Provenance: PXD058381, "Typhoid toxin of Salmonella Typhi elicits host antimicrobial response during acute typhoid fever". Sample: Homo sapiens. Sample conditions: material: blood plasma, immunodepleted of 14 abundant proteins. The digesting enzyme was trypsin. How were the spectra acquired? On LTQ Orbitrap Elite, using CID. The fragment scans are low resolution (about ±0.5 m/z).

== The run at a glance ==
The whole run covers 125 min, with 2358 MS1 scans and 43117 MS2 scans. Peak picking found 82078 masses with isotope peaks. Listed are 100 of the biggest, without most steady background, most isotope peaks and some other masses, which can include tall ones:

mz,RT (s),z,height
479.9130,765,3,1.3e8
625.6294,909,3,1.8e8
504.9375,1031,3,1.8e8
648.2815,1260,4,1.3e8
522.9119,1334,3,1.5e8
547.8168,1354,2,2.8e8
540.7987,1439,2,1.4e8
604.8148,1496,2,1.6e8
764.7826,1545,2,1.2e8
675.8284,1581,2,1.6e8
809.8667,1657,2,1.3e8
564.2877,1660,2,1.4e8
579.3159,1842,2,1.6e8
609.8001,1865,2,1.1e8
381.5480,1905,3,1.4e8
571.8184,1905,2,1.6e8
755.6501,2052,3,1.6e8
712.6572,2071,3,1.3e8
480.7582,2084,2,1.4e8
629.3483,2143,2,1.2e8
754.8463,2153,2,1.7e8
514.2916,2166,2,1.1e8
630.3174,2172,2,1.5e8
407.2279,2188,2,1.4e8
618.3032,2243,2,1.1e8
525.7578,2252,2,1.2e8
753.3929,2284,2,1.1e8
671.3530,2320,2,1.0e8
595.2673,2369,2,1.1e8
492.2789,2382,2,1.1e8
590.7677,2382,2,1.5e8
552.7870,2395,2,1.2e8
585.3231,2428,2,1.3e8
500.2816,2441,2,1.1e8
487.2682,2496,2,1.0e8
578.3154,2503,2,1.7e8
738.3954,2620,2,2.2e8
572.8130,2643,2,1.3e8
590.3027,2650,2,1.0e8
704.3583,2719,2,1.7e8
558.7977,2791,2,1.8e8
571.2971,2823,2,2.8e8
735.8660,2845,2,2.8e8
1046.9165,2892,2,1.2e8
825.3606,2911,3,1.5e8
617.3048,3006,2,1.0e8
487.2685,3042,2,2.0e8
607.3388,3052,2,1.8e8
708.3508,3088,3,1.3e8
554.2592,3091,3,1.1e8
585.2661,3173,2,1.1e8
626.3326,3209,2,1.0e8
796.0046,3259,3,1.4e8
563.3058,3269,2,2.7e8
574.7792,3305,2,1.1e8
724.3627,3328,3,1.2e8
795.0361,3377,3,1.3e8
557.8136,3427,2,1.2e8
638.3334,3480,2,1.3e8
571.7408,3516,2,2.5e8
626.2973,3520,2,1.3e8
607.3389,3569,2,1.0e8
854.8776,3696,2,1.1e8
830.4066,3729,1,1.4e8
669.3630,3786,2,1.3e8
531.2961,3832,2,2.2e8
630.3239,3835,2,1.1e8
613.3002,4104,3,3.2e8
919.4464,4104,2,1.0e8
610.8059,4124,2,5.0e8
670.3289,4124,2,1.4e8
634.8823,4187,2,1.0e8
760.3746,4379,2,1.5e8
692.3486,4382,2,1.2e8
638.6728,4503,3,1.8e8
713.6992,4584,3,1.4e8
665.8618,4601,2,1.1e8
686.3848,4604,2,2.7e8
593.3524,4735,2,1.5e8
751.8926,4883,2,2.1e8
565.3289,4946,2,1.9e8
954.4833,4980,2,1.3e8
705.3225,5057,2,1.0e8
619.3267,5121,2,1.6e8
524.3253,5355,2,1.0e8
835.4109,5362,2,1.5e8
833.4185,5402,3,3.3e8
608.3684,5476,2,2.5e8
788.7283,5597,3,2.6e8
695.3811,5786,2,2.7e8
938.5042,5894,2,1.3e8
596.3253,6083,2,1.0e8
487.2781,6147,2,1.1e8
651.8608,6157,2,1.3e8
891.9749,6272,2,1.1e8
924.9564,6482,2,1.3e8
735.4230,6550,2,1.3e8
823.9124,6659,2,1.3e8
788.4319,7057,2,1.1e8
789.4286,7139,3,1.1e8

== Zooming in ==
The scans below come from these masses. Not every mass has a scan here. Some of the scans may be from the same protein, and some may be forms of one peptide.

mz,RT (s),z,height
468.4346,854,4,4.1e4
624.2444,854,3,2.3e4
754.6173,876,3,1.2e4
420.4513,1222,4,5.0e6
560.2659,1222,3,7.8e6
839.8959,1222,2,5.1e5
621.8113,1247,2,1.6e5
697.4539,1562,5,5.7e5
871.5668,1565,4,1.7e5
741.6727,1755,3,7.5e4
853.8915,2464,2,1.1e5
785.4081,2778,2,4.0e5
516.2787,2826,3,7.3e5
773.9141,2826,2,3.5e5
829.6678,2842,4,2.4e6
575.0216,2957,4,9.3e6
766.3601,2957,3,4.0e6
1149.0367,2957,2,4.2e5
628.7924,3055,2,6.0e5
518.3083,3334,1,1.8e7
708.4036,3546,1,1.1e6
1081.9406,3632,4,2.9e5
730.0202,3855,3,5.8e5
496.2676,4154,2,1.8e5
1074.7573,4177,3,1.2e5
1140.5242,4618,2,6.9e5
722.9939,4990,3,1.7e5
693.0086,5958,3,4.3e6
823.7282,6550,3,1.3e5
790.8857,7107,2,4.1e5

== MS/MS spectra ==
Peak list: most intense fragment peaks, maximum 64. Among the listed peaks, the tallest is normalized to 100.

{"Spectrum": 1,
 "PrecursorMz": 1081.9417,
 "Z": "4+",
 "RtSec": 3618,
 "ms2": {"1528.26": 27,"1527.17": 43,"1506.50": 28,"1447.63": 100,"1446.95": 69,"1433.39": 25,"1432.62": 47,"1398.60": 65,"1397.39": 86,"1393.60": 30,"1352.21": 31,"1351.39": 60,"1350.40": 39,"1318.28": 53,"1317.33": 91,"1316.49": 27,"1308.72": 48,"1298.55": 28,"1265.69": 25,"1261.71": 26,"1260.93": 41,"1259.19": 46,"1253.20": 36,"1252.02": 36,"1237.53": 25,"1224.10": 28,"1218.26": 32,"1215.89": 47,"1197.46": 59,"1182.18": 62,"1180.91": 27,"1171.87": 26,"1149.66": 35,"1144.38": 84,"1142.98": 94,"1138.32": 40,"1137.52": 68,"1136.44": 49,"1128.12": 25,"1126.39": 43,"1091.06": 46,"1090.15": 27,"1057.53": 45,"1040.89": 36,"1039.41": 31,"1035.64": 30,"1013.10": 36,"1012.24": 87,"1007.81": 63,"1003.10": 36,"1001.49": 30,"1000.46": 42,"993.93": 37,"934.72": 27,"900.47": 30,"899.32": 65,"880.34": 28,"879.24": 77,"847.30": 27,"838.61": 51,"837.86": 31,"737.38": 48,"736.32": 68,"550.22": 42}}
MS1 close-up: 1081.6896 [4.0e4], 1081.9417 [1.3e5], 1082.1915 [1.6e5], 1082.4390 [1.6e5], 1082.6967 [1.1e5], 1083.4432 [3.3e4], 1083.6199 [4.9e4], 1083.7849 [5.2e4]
Peak labels: y4 at 550.22; y6 +GE at 736.32; y7 +Y at 899.32; y8 +T at 1000.46; y9 +G at 1057.53; y10 +S at 1144.38; y12 +C[Carbamidomethyl]Q at 1432.62; y19^2 at 1126.39; b7 at 879.24; b9 +PC[Carbamidomethyl] at 1136.44; b14^2 at 837.86; b21^2 at 1180.91; b22^2 +C[Carbamidomethyl] at 1260.93; b23^2 +L at 1317.33; b24^2 +C[Carbamidomethyl] at 1397.39; b25^2 +V at 1446.95; b21-H2O^2 or b21-NH3^2 at 1171.87; b7 iso1 at 880.34; y7 iso1 at 900.47; y8 iso1 at 1001.49
Leading candidate: FDPC[Carbamidomethyl]QC[Carbamidomethyl]APC[Carbamidomethyl]PNNGRPTLSGTEC[Carbamidomethyl]LC[Carbamidomethyl]VC[Carbamidomethyl]QSGTYGENC[Carbamidomethyl]EK isolated at M+1 (75%); or FDPC[Carbamidomethyl]QC[Carbamidomethyl]APC[Carbamidomethyl]PNN[Deamidated]GRPTLSGTEC[Carbamidomethyl]LC[Carbamidomethyl]VC[Carbamidomethyl]QSGTYGENC[Carbamidomethyl]EK (10%); or anything else (15%)
From: Complement component C6 (C6, P13671)

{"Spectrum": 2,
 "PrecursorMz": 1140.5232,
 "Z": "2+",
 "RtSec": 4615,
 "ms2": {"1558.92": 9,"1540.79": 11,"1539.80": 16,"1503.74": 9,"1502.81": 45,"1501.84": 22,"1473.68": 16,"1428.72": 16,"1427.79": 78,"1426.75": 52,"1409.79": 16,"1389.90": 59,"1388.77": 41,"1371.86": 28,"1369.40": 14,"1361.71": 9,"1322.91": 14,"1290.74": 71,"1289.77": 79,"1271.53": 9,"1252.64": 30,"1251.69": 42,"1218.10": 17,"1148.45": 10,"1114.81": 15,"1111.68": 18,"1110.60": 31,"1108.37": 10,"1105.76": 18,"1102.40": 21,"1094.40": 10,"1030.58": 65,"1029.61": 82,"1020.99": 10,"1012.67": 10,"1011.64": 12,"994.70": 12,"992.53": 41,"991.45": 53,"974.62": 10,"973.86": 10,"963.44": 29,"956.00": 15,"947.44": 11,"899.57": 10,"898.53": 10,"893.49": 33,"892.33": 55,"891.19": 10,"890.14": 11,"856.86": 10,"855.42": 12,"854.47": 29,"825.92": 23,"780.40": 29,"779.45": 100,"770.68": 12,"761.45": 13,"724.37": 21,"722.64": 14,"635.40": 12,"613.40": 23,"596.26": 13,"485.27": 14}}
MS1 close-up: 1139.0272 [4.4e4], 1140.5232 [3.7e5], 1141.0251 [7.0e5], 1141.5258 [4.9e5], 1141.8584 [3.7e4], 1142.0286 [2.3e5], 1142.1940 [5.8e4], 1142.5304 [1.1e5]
Peak labels: y5 at 635.40; y7 +GS at 779.45; y8 +I at 892.33; y9 +H at 1029.61; y11 +FL at 1289.77; y12 +H at 1426.75; y13 +L at 1539.80; y13^2 at 770.68; y15^2 +QQ at 898.53; b4 at 485.27; b5 +Q at 613.40; b7 +QL at 854.47; b8 +H at 991.45; b10 +FL at 1251.69; b11 +H at 1388.77; b12 +I at 1501.84; b13 +G at 1558.92; b5-NH3 at 596.26; b6-NH3 at 724.37; a8 at 963.44; y7-H2O or y13-H2O^2 at 761.45; y7 iso1 at 780.40; b7 iso1 at 855.42; y8 iso1 at 893.49; b8 iso1 at 992.53; y9 iso1 at 1030.58; b10 iso1 at 1252.64; y11 iso1 at 1290.74
Leading candidate: C[Carbamidomethyl]LNN[Ammonia-loss]QQLHFLHIGSC[Carbamidomethyl]QDGR (35%); or C[Carbamidomethyl]LN[Ammonia-loss]NQQLHFLHIGSC[Carbamidomethyl]QDGR (25%); or C[Carbamidomethyl]LNNQ[Ammonia-loss]QLHFLHIGSC[Carbamidomethyl]QDGR (10%); or C[Carbamidomethyl]LNNQQ[Ammonia-loss]LHFLHIGSC[Carbamidomethyl]QDGR (5%); or anything else (25%)
Too few site-determining ions to place the modification firmly.
From: Complement component C6 (C6, P13671), if the peptide is right

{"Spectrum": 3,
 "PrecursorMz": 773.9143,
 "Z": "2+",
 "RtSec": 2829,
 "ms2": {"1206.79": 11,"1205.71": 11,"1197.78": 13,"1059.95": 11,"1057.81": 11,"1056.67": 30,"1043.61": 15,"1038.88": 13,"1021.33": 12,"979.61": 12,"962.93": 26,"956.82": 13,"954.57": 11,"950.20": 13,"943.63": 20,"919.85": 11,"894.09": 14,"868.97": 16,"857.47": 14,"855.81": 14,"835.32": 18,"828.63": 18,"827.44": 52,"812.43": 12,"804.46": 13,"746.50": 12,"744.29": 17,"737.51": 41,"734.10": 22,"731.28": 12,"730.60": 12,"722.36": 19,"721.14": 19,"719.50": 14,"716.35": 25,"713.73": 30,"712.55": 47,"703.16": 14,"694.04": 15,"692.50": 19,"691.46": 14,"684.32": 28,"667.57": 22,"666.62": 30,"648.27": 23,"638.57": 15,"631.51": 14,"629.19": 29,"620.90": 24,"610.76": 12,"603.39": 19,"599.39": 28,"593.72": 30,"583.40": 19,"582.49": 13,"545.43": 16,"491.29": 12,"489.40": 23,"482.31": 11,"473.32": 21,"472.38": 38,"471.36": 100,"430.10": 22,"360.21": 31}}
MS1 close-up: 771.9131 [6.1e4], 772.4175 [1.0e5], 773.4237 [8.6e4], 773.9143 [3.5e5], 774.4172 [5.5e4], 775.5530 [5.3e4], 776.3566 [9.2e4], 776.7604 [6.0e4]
Peak labels: y4 at 471.36; y5 +K at 599.39; y6 +L at 712.55; y7 +D at 827.44; y9 +ND at 1056.67; b4 at 491.29; b7 +NDD at 835.32; b3-H2O at 360.21; y4 iso1 at 472.38; y7 iso1 at 828.63; y9 iso1 at 1057.81
Leading candidate: [Formyl]-VYSLNDDLKPAKR (85%); or anything else (15%)
From: Complement C5 (C5, P01031)

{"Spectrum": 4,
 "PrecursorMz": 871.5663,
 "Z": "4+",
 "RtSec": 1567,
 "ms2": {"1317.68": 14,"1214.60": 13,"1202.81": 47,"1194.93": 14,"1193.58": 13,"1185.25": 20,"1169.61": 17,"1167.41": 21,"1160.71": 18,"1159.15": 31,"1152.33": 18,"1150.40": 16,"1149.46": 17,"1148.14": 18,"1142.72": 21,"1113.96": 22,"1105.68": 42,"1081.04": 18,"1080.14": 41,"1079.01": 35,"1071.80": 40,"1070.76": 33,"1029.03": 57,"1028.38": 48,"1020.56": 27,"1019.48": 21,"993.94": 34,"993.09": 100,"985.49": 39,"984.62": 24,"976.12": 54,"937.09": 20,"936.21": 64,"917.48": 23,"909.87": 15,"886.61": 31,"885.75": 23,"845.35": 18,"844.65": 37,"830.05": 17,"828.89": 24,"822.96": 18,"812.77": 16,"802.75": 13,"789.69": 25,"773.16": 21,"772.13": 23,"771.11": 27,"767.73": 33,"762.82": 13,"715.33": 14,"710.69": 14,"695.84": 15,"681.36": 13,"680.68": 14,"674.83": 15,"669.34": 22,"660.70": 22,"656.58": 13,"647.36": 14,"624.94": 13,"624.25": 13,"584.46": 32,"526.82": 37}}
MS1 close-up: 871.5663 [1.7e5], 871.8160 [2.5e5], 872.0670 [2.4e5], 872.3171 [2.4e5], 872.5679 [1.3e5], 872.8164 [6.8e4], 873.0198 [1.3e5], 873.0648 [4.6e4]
Peak labels: y13^2 at 885.75; y14^2 +T at 936.21; y15^2 +N at 993.09; y16^2 +A at 1028.38; y17^2 +T at 1079.01; y18^2 +C[Carbamidomethyl] at 1159.15; y19^2 +S at 1202.81; y21^3 +C[Carbamidomethyl]Y at 909.87; b7 at 917.48; b9 +YS at 1167.41; b9^2 at 584.46; b9-H2O at 1149.46; b5-H2O or y14^3 at 624.25
Leading candidate: C[Carbamidomethyl]DQHTDC[Carbamidomethyl]YSC[Carbamidomethyl]TANTNDC[Carbamidomethyl]HWC[Carbamidomethyl]NDHC[Carbamidomethyl]VPR (90%)
From: Attractin (ATRN, O75882)

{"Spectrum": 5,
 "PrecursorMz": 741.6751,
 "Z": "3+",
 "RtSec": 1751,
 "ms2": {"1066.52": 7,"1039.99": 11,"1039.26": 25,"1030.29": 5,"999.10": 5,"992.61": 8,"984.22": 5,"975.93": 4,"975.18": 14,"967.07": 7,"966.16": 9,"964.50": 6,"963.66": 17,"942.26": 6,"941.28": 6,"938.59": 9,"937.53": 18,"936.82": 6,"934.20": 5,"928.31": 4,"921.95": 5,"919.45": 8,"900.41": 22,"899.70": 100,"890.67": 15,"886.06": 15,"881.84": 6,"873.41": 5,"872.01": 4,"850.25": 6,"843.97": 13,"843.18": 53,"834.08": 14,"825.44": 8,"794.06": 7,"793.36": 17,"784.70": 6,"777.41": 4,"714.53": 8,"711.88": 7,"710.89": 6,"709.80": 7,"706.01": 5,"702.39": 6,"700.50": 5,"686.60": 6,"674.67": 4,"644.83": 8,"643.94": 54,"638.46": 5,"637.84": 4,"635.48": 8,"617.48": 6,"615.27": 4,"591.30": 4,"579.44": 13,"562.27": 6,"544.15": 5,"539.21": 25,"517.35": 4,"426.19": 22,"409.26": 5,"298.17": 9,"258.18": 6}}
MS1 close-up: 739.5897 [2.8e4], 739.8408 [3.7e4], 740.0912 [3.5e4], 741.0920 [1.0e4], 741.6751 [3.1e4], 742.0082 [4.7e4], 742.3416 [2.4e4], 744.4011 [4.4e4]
Peak labels: y3 +C[Trioxidation]QK at 426.19; y4 +I at 539.21; y5 +V at 638.46; y8 +PTT at 937.53; y9 +E at 1066.52; y17^2 at 963.66; b2 +C[Carbamidomethyl]H at 298.17; b5 +PGY at 615.27; b10^2 at 579.44; b11^2 +E at 643.94; b14^2 +PTT at 793.36; b15^2 +V at 843.18; b16^2 +I at 899.70; b17^2 +C[Trioxidation] at 975.18; b18^2 +Q at 1039.26; y2-NH3 at 258.18; y8-H2O at 919.45; b15-H2O^2 at 834.08; b16-H2O^2 at 890.67; b17-H2O^2 at 966.16; y8 iso1 at 938.59
Leading candidate: C[Carbamidomethyl]HPGYKPTTDEPTTVIC[Trioxidation]QK (90%)
From: C4b-binding protein alpha chain (C4BPA, P04003)

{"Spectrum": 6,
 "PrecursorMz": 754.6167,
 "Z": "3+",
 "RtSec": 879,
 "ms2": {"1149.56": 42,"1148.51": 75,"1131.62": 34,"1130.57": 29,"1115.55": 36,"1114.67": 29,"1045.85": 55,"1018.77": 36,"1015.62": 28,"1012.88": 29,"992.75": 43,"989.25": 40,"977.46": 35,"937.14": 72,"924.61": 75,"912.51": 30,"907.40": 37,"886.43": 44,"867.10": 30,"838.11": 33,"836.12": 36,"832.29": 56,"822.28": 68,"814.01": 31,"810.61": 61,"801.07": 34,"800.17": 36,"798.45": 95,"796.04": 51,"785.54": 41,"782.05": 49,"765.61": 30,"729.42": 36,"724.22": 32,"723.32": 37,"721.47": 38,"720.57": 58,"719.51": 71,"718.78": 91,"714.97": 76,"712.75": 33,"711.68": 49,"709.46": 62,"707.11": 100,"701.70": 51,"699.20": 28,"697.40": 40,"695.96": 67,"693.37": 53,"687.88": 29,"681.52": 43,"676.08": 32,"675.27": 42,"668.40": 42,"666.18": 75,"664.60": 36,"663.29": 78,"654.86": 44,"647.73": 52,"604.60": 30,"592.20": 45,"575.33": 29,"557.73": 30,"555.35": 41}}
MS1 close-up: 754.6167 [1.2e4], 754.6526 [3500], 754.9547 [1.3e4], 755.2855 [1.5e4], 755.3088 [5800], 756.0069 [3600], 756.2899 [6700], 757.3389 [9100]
Peak labels: y4 at 592.20; y5 +T at 693.37; y6 +E at 822.28; y7 +D at 937.14; y9 +N[Ammonia-loss]N at 1148.51; y15^2 at 907.40; b9^2 at 557.73; b11^2 +N[Ammonia-loss]N at 663.29; b13^2 +DE at 785.54; a5 at 699.20; y9 iso1 at 1149.56
Leading candidate: KC[Carbamidomethyl]C[Carbamidomethyl]YDGAC[Carbamidomethyl]VN[Ammonia-loss]NDETC[Carbamidomethyl]EQR (20%); or KC[Carbamidomethyl]C[Carbamidomethyl]YDGAC[Carbamidomethyl]VNN[Ammonia-loss]DETC[Carbamidomethyl]EQR (20%); or anything else (60%)
Too few site-determining ions to place the modification firmly.
From: Complement C5 (C5, P01031), if the peptide is right

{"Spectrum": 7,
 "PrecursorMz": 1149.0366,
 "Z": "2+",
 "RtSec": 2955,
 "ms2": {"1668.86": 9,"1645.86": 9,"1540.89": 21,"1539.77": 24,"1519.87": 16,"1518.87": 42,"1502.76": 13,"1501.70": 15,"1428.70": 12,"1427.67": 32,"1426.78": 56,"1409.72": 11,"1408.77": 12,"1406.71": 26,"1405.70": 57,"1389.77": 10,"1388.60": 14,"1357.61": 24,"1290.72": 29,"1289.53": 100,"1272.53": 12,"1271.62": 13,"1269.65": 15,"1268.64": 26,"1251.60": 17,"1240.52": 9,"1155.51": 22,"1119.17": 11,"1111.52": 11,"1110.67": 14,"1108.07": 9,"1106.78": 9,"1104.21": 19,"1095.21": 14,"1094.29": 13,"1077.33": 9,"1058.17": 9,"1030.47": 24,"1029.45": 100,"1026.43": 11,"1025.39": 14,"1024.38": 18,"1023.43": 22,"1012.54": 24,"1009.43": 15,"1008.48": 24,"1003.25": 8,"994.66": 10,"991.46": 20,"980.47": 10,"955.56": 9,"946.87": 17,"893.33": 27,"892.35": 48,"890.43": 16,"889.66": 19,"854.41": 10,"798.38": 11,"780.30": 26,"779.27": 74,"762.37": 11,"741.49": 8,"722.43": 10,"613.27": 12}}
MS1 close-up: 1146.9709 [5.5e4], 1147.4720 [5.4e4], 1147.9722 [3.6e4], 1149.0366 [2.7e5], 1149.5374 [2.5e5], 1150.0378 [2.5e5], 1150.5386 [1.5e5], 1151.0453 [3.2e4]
Peak labels: y6 at 722.43; y7 +G at 779.27; y8 +I at 892.35; y9 +H at 1029.45; y11 +FL at 1289.53; y12 +H at 1426.78; y13 +L at 1539.77; y16^2 +NQQ at 955.56; b8 at 1008.48; b9 +F at 1155.51; b10 +L at 1268.64; b11 +H at 1405.70; b12 +I at 1518.87; y11-H2O at 1271.62; b5-NH3 at 613.27; b7-NH3 at 854.41; b8-NH3 at 991.46; b10-NH3 at 1251.60; b11-NH3 at 1388.60; b12-NH3 at 1501.70; b14-NH3 at 1645.86; a8 at 980.47; y7 iso1 at 780.30; y8 iso1 at 893.33; b8 iso1 at 1009.43; y9 iso1 at 1030.47; b10 iso1 at 1269.65; y11-H2O iso1 at 1272.53; y11 iso1 at 1290.72; b11-NH3 iso1 at 1389.77; b11 iso1 at 1406.71; y12 iso1 at 1427.67; b12-NH3 iso1 at 1502.76; b12 iso1 at 1519.87; y13 iso1 at 1540.89
Leading candidate: C[Carbamidomethyl]LNNQQLHFLHIGSC[Carbamidomethyl]QDGR (99%)
From: Complement component C6 (C6, P13671)

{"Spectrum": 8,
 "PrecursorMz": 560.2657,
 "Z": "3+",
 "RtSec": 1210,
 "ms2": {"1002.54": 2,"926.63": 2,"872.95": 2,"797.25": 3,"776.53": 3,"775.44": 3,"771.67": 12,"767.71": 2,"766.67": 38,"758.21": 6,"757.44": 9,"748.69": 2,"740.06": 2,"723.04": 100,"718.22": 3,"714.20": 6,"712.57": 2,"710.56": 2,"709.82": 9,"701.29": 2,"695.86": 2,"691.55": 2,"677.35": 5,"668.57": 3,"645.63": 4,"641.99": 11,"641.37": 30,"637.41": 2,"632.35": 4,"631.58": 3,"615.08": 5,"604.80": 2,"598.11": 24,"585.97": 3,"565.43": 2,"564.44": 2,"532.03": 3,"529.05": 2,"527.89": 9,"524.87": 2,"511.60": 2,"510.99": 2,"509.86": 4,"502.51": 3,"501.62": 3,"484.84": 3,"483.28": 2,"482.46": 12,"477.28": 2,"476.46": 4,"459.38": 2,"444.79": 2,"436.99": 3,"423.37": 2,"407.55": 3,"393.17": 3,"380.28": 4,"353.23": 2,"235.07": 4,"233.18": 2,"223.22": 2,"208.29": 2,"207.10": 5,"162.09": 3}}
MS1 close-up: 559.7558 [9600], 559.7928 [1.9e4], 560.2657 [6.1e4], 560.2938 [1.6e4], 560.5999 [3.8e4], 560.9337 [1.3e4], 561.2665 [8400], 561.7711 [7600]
Peak labels: y5 at 564.44; y6 +L at 677.35; y11^2 at 598.11; y12^2 +S at 641.37; y13^2 +Y at 723.04; y13^3 at 482.46; b2 +FS at 235.07; b9 at 1002.54; b13^2 at 709.82; y14-H2O^2 at 757.44; a2 at 207.10; y14^2 or b14^2 at 766.67
Leading candidate: FSYSSGHVHLSSENK (99%)
From: Complement C5 (C5, P01031)

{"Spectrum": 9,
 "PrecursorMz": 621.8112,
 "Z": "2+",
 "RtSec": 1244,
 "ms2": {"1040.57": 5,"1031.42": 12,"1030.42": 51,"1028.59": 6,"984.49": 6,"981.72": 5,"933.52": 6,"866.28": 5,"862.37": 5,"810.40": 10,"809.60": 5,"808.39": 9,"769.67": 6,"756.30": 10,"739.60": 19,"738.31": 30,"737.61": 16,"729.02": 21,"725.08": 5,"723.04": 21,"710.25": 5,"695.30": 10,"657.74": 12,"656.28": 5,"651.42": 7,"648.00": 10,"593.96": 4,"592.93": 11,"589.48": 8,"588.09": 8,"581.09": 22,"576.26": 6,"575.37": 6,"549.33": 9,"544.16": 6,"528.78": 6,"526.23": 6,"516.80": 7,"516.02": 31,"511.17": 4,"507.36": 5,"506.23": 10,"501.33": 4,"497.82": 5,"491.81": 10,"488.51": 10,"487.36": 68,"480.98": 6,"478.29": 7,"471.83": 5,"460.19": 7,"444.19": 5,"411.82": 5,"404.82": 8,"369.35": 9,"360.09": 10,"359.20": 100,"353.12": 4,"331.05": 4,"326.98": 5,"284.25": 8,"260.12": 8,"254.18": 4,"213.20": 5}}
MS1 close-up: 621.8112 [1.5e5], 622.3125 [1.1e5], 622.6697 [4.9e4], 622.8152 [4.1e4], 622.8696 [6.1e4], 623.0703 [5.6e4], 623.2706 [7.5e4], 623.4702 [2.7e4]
Peak labels: y3 +PSR at 359.20; y4 +K at 487.36; y6^2 +SY at 369.35; y7 +A at 808.39; y7^2 at 404.82; y9 +AC[Trioxidation] at 1030.42; y9^2 at 516.02; b2 +IV at 213.20; b3 +A at 284.25; b5 +C[Trioxidation]A at 506.23; b7 +SY at 756.30; b7-H2O at 738.31; y3 iso1 at 360.09; y4 iso1 at 488.51; y9 iso1 at 1031.42
Leading candidate: IVAC[Trioxidation]ASYKPSR (90%)
From: Complement C5 (C5, P01031)

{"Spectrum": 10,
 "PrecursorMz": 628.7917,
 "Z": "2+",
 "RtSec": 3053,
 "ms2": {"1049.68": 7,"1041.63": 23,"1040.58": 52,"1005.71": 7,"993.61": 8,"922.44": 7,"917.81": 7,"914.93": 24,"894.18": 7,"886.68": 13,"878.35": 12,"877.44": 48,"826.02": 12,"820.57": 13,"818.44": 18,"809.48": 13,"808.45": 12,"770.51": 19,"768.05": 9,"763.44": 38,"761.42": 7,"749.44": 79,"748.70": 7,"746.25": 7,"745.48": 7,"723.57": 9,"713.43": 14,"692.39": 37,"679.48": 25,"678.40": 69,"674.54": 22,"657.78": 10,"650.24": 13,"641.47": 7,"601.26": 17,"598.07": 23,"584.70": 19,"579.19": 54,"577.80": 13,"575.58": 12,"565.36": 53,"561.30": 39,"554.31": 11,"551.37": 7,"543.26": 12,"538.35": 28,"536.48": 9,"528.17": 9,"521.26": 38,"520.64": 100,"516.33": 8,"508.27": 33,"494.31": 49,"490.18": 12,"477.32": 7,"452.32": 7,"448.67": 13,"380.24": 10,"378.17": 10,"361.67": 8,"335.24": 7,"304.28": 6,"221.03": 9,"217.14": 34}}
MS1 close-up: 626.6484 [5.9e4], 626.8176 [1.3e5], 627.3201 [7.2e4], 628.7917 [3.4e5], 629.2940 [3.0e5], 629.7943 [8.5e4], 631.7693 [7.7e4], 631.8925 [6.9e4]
Peak labels: y3 +W[Dioxidation]EK at 494.31; y4 +A at 565.36; y5 +L at 678.40; y6 +A at 749.44; y7 +A at 820.57; y8 +G at 877.44; y9 +Y at 1040.58; b2 +SE at 217.14; b3 +Y at 380.24; b5 +GA at 508.27; b6 +A at 579.19; b7 +L at 692.39; b8 +A at 763.44; y3-NH3 at 477.32; b5-H2O at 490.18; b6-H2O at 561.30; b8-H2O at 745.48; a6 at 551.37; y5 iso1 at 679.48; y8 iso1 at 878.35; y9 iso1 at 1041.63
Leading candidate: SEYGAALAW[Dioxidation]EK (90%)
From: Complement component C6 (C6, P13671)

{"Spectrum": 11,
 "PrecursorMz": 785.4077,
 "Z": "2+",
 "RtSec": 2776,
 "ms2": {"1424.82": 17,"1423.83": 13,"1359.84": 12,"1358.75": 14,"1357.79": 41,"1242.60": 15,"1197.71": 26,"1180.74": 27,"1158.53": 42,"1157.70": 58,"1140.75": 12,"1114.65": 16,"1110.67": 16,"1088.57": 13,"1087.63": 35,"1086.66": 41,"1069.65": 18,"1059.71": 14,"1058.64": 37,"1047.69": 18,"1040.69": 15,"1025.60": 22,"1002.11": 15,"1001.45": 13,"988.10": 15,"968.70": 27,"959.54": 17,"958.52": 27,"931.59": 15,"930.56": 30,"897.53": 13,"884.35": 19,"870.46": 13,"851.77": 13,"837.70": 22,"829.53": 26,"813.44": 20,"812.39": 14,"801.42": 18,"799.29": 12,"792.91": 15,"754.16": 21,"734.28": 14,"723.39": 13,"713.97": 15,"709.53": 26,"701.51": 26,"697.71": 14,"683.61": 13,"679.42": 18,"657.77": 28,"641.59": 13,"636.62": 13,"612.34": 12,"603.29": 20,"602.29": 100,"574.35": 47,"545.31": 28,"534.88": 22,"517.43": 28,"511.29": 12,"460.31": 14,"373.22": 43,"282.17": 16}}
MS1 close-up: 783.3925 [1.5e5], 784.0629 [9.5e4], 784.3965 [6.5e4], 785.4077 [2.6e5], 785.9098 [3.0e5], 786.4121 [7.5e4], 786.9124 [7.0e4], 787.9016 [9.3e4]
Peak labels: nothing assigned
Leading candidate: unidentified

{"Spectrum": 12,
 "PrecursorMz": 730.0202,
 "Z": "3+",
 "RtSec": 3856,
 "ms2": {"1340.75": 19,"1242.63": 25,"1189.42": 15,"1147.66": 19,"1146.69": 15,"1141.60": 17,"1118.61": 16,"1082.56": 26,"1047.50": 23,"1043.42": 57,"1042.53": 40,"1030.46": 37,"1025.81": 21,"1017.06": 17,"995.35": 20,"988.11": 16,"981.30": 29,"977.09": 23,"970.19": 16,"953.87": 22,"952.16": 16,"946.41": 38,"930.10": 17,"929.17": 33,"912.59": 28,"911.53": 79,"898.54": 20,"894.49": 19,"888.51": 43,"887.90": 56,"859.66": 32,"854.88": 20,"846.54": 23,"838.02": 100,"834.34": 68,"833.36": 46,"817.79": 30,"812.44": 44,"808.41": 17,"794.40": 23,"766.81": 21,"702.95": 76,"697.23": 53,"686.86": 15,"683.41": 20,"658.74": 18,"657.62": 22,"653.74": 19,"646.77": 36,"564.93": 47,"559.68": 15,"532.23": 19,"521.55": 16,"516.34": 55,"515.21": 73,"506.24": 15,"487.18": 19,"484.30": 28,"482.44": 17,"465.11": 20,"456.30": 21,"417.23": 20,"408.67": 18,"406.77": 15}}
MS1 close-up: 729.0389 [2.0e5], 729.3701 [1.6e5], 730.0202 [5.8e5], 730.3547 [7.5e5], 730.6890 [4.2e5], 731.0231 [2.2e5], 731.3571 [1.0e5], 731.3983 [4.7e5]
Peak labels: y4 at 482.44; y6 +NS at 683.41; y7 +E at 812.44; y7^2 at 406.77; y8 +V at 911.53; y8^2 at 456.30; y9 +M at 1042.53; y10 +V at 1141.60; y11 +T at 1242.63; y17^2 at 929.17; b7 at 833.36; b7^2 at 417.23; b8 +I at 946.41; b9 +T at 1047.50; b10 +V at 1146.69; y7-H2O at 794.40; y8-NH3 at 894.49; b9-H2O^2 at 515.21; b10-H2O^2 at 564.93; y8 iso1 at 912.59
Leading candidate: [Formyl]-M[Oxidation]RPSTDTITVMVENSHGLR (80%); or anything else (20%)
From: Complement C4-B (C4B, P0C0L5) (or a close relative), if the peptide is right

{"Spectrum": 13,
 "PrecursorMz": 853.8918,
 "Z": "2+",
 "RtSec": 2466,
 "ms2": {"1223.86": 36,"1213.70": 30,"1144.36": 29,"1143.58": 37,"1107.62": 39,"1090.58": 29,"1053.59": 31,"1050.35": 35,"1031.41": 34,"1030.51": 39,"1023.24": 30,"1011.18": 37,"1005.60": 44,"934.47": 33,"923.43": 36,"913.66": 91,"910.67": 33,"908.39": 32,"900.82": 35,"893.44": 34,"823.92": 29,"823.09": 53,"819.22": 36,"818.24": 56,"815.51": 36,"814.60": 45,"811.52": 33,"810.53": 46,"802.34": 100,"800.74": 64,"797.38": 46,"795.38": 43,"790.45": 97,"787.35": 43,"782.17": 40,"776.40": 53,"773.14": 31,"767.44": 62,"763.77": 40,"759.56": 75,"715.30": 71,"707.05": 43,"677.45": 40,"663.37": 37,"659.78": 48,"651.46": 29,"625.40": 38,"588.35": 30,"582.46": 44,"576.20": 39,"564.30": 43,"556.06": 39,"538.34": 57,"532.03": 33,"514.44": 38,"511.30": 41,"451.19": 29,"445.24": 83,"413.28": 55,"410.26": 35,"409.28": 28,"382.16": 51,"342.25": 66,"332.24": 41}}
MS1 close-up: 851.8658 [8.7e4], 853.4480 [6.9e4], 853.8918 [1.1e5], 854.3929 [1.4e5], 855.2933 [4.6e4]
Peak labels: y5 at 564.30; y6 +L at 677.45; y7 +H at 814.60; y8 +V at 913.66; y10 +GH at 1107.62; b8 at 893.44; b9 +H at 1030.51; b10 +L at 1143.58; y10-NH3 at 1090.58; b3-NH3 at 409.28
Leading candidate: [Formyl]-FSYSSGHVHLSSENK (40%); or FS[Formyl]YSSGHVHLSSENK (15%); or FSYSS[Formyl]GHVHLSSENK (15%); or FSYS[Formyl]SGHVHLSSENK (10%); or anything else (20%)
Too few site-determining ions to place the modification firmly.
From: Complement C5 (C5, P01031), if the peptide is right

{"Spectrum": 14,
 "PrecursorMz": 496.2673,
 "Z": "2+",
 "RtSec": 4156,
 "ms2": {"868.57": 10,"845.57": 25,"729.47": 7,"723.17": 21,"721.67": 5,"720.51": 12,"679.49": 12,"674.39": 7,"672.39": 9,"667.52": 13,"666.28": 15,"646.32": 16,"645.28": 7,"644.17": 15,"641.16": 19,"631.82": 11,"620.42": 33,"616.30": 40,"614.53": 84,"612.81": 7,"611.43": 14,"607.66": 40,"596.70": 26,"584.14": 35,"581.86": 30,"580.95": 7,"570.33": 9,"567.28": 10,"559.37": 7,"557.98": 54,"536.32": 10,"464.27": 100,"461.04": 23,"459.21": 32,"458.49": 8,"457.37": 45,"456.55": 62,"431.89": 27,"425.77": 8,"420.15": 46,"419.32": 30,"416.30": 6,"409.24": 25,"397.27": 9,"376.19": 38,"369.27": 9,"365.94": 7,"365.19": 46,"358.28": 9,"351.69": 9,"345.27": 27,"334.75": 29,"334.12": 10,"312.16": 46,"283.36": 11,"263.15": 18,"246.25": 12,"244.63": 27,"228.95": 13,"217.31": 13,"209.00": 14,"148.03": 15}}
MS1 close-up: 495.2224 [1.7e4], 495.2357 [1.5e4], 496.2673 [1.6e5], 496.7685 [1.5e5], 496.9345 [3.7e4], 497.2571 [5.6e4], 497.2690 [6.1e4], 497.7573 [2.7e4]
Peak labels: y2 +VK at 246.25; y4 +PL at 456.55; y4^2 at 228.95; y5 +C[Carbamidomethyl] at 616.30; y6 +I at 729.47; y6^2 at 365.19; b2 +FD at 263.15; b3 +I at 376.19; b4 +C[Carbamidomethyl] at 536.32; b7 +PLV at 845.57; b3-H2O at 358.28
Leading candidate: FDIC[Carbamidomethyl]PLVK (98%)
From: Complement C5 (C5, P01031)

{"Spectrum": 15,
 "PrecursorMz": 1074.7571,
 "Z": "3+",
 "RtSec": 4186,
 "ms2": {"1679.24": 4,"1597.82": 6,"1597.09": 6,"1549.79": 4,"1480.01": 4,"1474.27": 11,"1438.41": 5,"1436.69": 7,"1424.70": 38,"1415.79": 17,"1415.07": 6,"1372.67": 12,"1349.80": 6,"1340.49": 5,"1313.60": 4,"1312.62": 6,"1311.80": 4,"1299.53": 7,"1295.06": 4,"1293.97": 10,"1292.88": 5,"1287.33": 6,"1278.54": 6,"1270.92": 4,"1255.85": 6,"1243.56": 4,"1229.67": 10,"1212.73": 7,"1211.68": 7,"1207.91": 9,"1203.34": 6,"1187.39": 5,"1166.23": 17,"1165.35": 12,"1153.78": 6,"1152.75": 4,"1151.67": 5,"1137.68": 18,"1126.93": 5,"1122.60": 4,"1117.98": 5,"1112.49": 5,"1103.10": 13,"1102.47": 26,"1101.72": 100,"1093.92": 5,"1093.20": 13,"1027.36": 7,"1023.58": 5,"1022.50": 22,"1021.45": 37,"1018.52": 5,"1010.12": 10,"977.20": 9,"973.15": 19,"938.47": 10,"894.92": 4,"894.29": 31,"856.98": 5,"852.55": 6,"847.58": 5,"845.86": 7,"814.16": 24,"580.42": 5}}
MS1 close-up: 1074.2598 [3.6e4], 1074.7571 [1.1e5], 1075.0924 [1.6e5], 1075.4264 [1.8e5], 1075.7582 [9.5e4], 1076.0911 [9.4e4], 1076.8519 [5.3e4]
Peak labels: y5 at 580.42; y14^2 at 814.16; y15^2 +C[Carbamidomethyl] at 894.29; y17^2 +AS at 973.15; y19^2 +PC[Carbamidomethyl] at 1101.72; y21^2 +GA at 1165.35; y22^2 +Q at 1229.67; y23^2 +E at 1293.97; b9 at 1021.45; b11 +PC[Carbamidomethyl] at 1278.54; b12 +A at 1349.80; b13 +S at 1436.69; b15^2 +C[Carbamidomethyl]P at 847.58; b24^2 at 1372.67; b9 iso1 at 1022.50
Leading candidate: LYVPYEQGAPC[Carbamidomethyl]ASC[Carbamidomethyl]PDNC[Carbamidomethyl]DDGLC[Carbamidomethyl]TN[Deamidated]GC[Carbamidomethyl]K (50%); or LYVPYEQGAPC[Carbamidomethyl]ASC[Carbamidomethyl]PDN[Deamidated]C[Carbamidomethyl]DDGLC[Carbamidomethyl]TNGC[Carbamidomethyl]K (40%); or anything else (10%)
Too few site-determining ions to place the modification firmly.
From: Cysteine-rich secretory protein 3 (CRISP3, P54108)

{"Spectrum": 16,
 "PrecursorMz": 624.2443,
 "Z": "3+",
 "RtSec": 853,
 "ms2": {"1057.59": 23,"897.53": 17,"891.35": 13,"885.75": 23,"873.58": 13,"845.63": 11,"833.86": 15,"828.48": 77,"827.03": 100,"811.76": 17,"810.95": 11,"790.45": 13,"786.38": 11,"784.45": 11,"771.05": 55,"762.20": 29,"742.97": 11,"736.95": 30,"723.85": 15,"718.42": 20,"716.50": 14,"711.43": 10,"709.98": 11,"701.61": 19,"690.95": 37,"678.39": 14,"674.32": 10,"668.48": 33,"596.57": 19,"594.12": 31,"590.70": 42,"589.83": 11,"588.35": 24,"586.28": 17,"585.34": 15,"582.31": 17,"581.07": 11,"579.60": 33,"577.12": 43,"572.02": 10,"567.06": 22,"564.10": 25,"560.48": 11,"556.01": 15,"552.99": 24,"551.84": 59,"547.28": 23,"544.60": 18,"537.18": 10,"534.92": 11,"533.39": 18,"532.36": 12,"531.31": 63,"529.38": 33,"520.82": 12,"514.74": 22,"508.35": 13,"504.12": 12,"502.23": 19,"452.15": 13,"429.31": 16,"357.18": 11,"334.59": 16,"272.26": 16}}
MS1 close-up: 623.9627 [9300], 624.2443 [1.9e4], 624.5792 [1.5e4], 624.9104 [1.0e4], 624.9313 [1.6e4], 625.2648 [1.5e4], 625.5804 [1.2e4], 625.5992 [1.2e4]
Peak labels: y2 +PR at 272.26; y4 +C[Carbamidomethyl]V at 531.31; y5 +H at 668.48; y7 +ND at 897.53; y8 +C[Carbamidomethyl] at 1057.59; y8^2 at 529.38; y10^2 +HW at 690.95; y11^2 +C[Carbamidomethyl] at 771.05; y12^2 +D at 828.48; y13^2 +N at 885.75; y13^3 at 590.70; y4 iso1 at 532.36
Leading candidate: TNDC[Carbamidomethyl]HWC[Carbamidomethyl]NDHC[Carbamidomethyl]VPR (99%)
From: Attractin (ATRN, O75882)

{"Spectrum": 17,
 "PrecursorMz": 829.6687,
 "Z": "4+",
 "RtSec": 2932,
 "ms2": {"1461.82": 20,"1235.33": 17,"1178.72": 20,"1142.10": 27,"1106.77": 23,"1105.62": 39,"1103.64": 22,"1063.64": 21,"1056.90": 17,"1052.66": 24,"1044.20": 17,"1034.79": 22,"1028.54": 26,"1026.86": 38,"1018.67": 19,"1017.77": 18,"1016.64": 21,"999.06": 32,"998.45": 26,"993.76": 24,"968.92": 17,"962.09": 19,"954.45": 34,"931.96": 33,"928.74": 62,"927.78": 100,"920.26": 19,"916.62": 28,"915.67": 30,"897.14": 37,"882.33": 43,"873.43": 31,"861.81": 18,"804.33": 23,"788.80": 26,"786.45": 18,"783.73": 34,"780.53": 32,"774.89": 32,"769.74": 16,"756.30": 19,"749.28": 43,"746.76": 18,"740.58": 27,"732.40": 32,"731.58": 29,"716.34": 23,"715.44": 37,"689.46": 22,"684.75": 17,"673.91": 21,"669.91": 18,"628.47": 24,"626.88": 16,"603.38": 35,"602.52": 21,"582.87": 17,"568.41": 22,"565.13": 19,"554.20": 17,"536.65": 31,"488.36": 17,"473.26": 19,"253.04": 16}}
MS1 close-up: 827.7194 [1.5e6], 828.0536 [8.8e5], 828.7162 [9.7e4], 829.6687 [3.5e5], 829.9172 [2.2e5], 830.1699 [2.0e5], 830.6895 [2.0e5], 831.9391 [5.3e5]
Peak labels: y4 at 488.36; y5 +N at 602.52; y6 +L at 715.44; y8 +SL at 915.67; y9 +T at 1016.64; y10 +S at 1103.64; y13^2 +PTC[Carbamidomethyl] at 731.58; y27^3 at 1044.20; b10^2 at 568.41; b14^2 at 804.33; b14^3 at 536.65; b18^2 at 1026.86; b9-H2O at 1018.67; b22-H2O^2 at 1235.33; b16^2 or y24^3 at 927.78; y26^3 or y9-H2O at 998.45; y13 or b13-NH3 at 1461.82
Leading candidate: KGHVLFRPTVSQQQSC[Carbamidomethyl]PTC[Carbamidomethyl]STSLLNGHFK isolated at M+1 (80%); or anything else (20%)
From: Inter-alpha-trypsin inhibitor heavy chain H1 (ITIH1, P19827), if the peptide is right

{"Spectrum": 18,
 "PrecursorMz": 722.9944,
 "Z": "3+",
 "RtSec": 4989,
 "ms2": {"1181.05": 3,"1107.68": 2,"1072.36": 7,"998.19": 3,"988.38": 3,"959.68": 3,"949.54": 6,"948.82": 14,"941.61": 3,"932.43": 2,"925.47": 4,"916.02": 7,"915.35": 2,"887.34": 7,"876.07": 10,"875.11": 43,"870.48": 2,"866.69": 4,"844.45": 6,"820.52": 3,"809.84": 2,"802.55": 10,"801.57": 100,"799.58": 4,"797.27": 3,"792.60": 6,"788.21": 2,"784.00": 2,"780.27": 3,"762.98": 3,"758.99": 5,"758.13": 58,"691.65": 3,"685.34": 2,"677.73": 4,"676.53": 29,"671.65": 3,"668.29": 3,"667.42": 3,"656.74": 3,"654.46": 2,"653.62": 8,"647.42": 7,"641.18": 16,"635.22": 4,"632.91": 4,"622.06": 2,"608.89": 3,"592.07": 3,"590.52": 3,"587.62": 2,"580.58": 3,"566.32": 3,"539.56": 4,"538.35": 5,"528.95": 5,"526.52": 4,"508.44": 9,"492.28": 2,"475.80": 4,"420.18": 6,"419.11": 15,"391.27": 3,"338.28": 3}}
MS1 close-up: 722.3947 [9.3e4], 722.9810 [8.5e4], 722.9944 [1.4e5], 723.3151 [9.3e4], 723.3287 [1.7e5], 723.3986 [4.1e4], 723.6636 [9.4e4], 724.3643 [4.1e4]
Peak labels: y2 +YR at 338.28; y4 +AE at 538.35; y8^2 at 526.52; y9^2 +Q at 590.52; y10^2 +T at 641.18; y11^2 +A at 676.53; y12^2 +Y at 758.13; y13^2 +S at 801.57; y14^2 +F at 875.11; y15^2 +F at 948.82; b3 +C[Carbamidomethyl]Q[Ammonia-loss]F at 419.11; b4 +F at 566.32; b7 +SYA at 887.34; b8 +T at 988.38; b5-H2O at 635.22; a3 at 391.27; b3 iso1 at 420.18
Leading candidate: C[Carbamidomethyl]Q[Ammonia-loss]FFSYATQTFHKAEYR (90%)
From: Plasma kallikrein (KLKB1, P03952)

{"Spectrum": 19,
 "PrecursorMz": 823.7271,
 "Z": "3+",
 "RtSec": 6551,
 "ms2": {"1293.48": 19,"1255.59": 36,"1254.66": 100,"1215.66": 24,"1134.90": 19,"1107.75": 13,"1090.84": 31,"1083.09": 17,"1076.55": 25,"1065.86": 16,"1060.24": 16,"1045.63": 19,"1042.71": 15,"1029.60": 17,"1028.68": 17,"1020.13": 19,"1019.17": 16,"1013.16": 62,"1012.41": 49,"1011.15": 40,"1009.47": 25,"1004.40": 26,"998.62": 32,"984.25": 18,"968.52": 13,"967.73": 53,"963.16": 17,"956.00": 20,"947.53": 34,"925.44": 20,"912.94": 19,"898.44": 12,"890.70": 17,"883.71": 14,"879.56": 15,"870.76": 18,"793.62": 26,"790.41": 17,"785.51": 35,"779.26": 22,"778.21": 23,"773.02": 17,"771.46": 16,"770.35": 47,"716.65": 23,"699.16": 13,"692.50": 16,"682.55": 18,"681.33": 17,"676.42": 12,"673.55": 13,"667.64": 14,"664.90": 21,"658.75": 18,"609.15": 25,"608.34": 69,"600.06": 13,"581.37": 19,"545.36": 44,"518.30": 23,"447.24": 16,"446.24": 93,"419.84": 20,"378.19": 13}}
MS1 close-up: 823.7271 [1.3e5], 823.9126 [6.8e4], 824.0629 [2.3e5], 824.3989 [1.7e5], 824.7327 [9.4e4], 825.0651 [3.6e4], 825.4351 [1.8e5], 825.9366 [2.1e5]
Peak labels: y4 at 446.24; y5 +V at 545.36; y6 +M at 676.42; y7 +N at 790.41; y11 at 1215.66; y11^2 at 608.34; y12^2 +I at 664.90; y17^2 at 967.73; y18^2 +S at 1011.15; b3 +[Formyl]-FSD at 378.19; b6 +ASY at 699.16; b11 at 1254.66; b17^2 at 963.16; b18^2 +V at 1012.41; b5-H2O at 518.30; b6-H2O at 681.33; b9-H2O at 1009.47; y4 iso1 at 447.24; b11 iso1 at 1255.59
Leading candidate: [Formyl]-FSDASYQSINIPVTQNMVPSSR (80%); or anything else (20%)
From: Complement C5 (C5, P01031), if the peptide is right

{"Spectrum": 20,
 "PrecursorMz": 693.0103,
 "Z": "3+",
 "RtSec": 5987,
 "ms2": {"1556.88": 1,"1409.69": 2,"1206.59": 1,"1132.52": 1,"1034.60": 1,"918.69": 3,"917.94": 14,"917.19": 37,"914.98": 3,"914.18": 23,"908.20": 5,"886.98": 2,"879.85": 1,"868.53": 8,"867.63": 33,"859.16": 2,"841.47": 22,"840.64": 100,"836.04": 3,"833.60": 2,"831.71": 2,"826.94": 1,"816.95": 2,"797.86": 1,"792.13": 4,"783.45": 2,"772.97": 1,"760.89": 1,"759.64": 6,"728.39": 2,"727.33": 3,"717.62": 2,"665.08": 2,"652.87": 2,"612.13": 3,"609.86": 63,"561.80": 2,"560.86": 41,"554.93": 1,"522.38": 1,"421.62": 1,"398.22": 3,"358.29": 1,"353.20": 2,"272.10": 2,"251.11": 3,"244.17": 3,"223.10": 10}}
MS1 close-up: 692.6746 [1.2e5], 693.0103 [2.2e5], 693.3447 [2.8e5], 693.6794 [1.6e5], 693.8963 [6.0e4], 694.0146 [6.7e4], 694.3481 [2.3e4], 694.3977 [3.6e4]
Peak labels: y11^2 at 727.33; y12^2 +E at 792.13; y13^2 +P at 840.64; y13^3 at 560.86; y14^2 +F at 914.18; y14^3 at 609.86; b2 +SY at 251.11; b3 +F at 398.22; a2 at 223.10
Leading candidate: SYFPESWLW[Dioxidation]EVHLVPR (20%); or SYFPESW[Dioxidation]LWEVHLVPR (15%); or anything else (65%)
Too few site-determining ions to place the modification firmly.
From: Complement C5 (C5, P01031), if the peptide is right

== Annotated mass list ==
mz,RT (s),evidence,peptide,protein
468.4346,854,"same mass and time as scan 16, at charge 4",TNDC[Carbamidomethyl]HWC[Carbamidomethyl]NDHC[Carbamidomethyl]VPR,ATRN
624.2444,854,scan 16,TNDC[Carbamidomethyl]HWC[Carbamidomethyl]NDHC[Carbamidomethyl]VPR,ATRN
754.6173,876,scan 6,KC[Carbamidomethyl]C[Carbamidomethyl]YDGAC[Carbamidomethyl]VN[Ammonia-loss]NDETC[Carbamidomethyl]EQR (only a guess),"C5, if the peptide is right"
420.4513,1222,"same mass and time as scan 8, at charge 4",FSYSSGHVHLSSENK,C5
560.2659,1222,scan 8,FSYSSGHVHLSSENK,C5
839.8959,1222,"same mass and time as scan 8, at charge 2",FSYSSGHVHLSSENK,C5
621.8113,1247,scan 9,IVAC[Trioxidation]ASYKPSR,C5
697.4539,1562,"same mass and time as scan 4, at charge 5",C[Carbamidomethyl]DQHTDC[Carbamidomethyl]YSC[Carbamidomethyl]TANTNDC[Carbamidomethyl]HWC[Carbamidomethyl]NDHC[Carbamidomethyl]VPR,ATRN
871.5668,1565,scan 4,C[Carbamidomethyl]DQHTDC[Carbamidomethyl]YSC[Carbamidomethyl]TANTNDC[Carbamidomethyl]HWC[Carbamidomethyl]NDHC[Carbamidomethyl]VPR,ATRN
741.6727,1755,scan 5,C[Carbamidomethyl]HPGYKPTTDEPTTVIC[Trioxidation]QK,C4BPA
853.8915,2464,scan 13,[Formyl]-FSYSSGHVHLSSENK (only a guess),"C5, if the peptide is right"
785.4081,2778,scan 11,unlabelled,-
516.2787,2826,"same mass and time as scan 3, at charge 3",[Formyl]-VYSLNDDLKPAKR,C5
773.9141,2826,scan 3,[Formyl]-VYSLNDDLKPAKR,C5
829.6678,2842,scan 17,KGHVLFRPTVSQQQSC[Carbamidomethyl]PTC[Carbamidomethyl]STSLLNGHFK isolated at M+1 (uncertain),"ITIH1, if the peptide is right"
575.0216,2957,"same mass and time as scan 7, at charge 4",C[Carbamidomethyl]LNNQQLHFLHIGSC[Carbamidomethyl]QDGR,C6
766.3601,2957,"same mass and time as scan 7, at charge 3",C[Carbamidomethyl]LNNQQLHFLHIGSC[Carbamidomethyl]QDGR,C6
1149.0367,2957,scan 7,C[Carbamidomethyl]LNNQQLHFLHIGSC[Carbamidomethyl]QDGR,C6
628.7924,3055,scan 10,SEYGAALAW[Dioxidation]EK,C6
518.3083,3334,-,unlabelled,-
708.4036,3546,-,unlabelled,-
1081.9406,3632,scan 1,FDPC[Carbamidomethyl]QC[Carbamidomethyl]APC[Carbamidomethyl]PNNGRPTLSGTEC[Carbamidomethyl]LC[Carbamidomethyl]VC[Carbamidomethyl]QSGTYGENC[Carbamidomethyl]EK isolated at M+1 (modification uncertain),C6
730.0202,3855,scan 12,[Formyl]-M[Oxidation]RPSTDTITVMVENSHGLR (uncertain),"C4B (or a close relative), if the peptide is right"
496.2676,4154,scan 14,FDIC[Carbamidomethyl]PLVK,C5
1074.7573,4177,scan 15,LYVPYEQGAPC[Carbamidomethyl]ASC[Carbamidomethyl]PDNC[Carbamidomethyl]DDGLC[Carbamidomethyl]TN[Deamidated]GC[Carbamidomethyl]K (site uncertain),CRISP3
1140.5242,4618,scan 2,C[Carbamidomethyl]LNN[Ammonia-loss]QQLHFLHIGSC[Carbamidomethyl]QDGR (only a guess),"C6, if the peptide is right"
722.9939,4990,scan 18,C[Carbamidomethyl]Q[Ammonia-loss]FFSYATQTFHKAEYR,KLKB1
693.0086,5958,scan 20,SYFPESWLW[Dioxidation]EVHLVPR (only a guess),"C5, if the peptide is right"
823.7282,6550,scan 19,[Formyl]-FSDASYQSINIPVTQNMVPSSR (uncertain),"C5, if the peptide is right"
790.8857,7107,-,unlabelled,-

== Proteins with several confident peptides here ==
- Scans 1, 7 and 10: 3 peptides of Complement component C6 (C6, P13671). These scans cover residues 449-459, 518-554 and 823-841 of its 934 residues. Scan 2 may belong here too.
- Scans 3, 8, 9 and 14: 4 peptides of Complement C5 (C5, P01031). These scans cover residues 64-78, 145-157, 1156-1163 and 1402-1412 of its 1676 residues. Scans 6, 13, 19 and 20 may belong here too.
- Scans 4 and 16: 2 peptides of Attractin (ATRN, O75882). These scans cover residues 704-730 of its 1429 residues.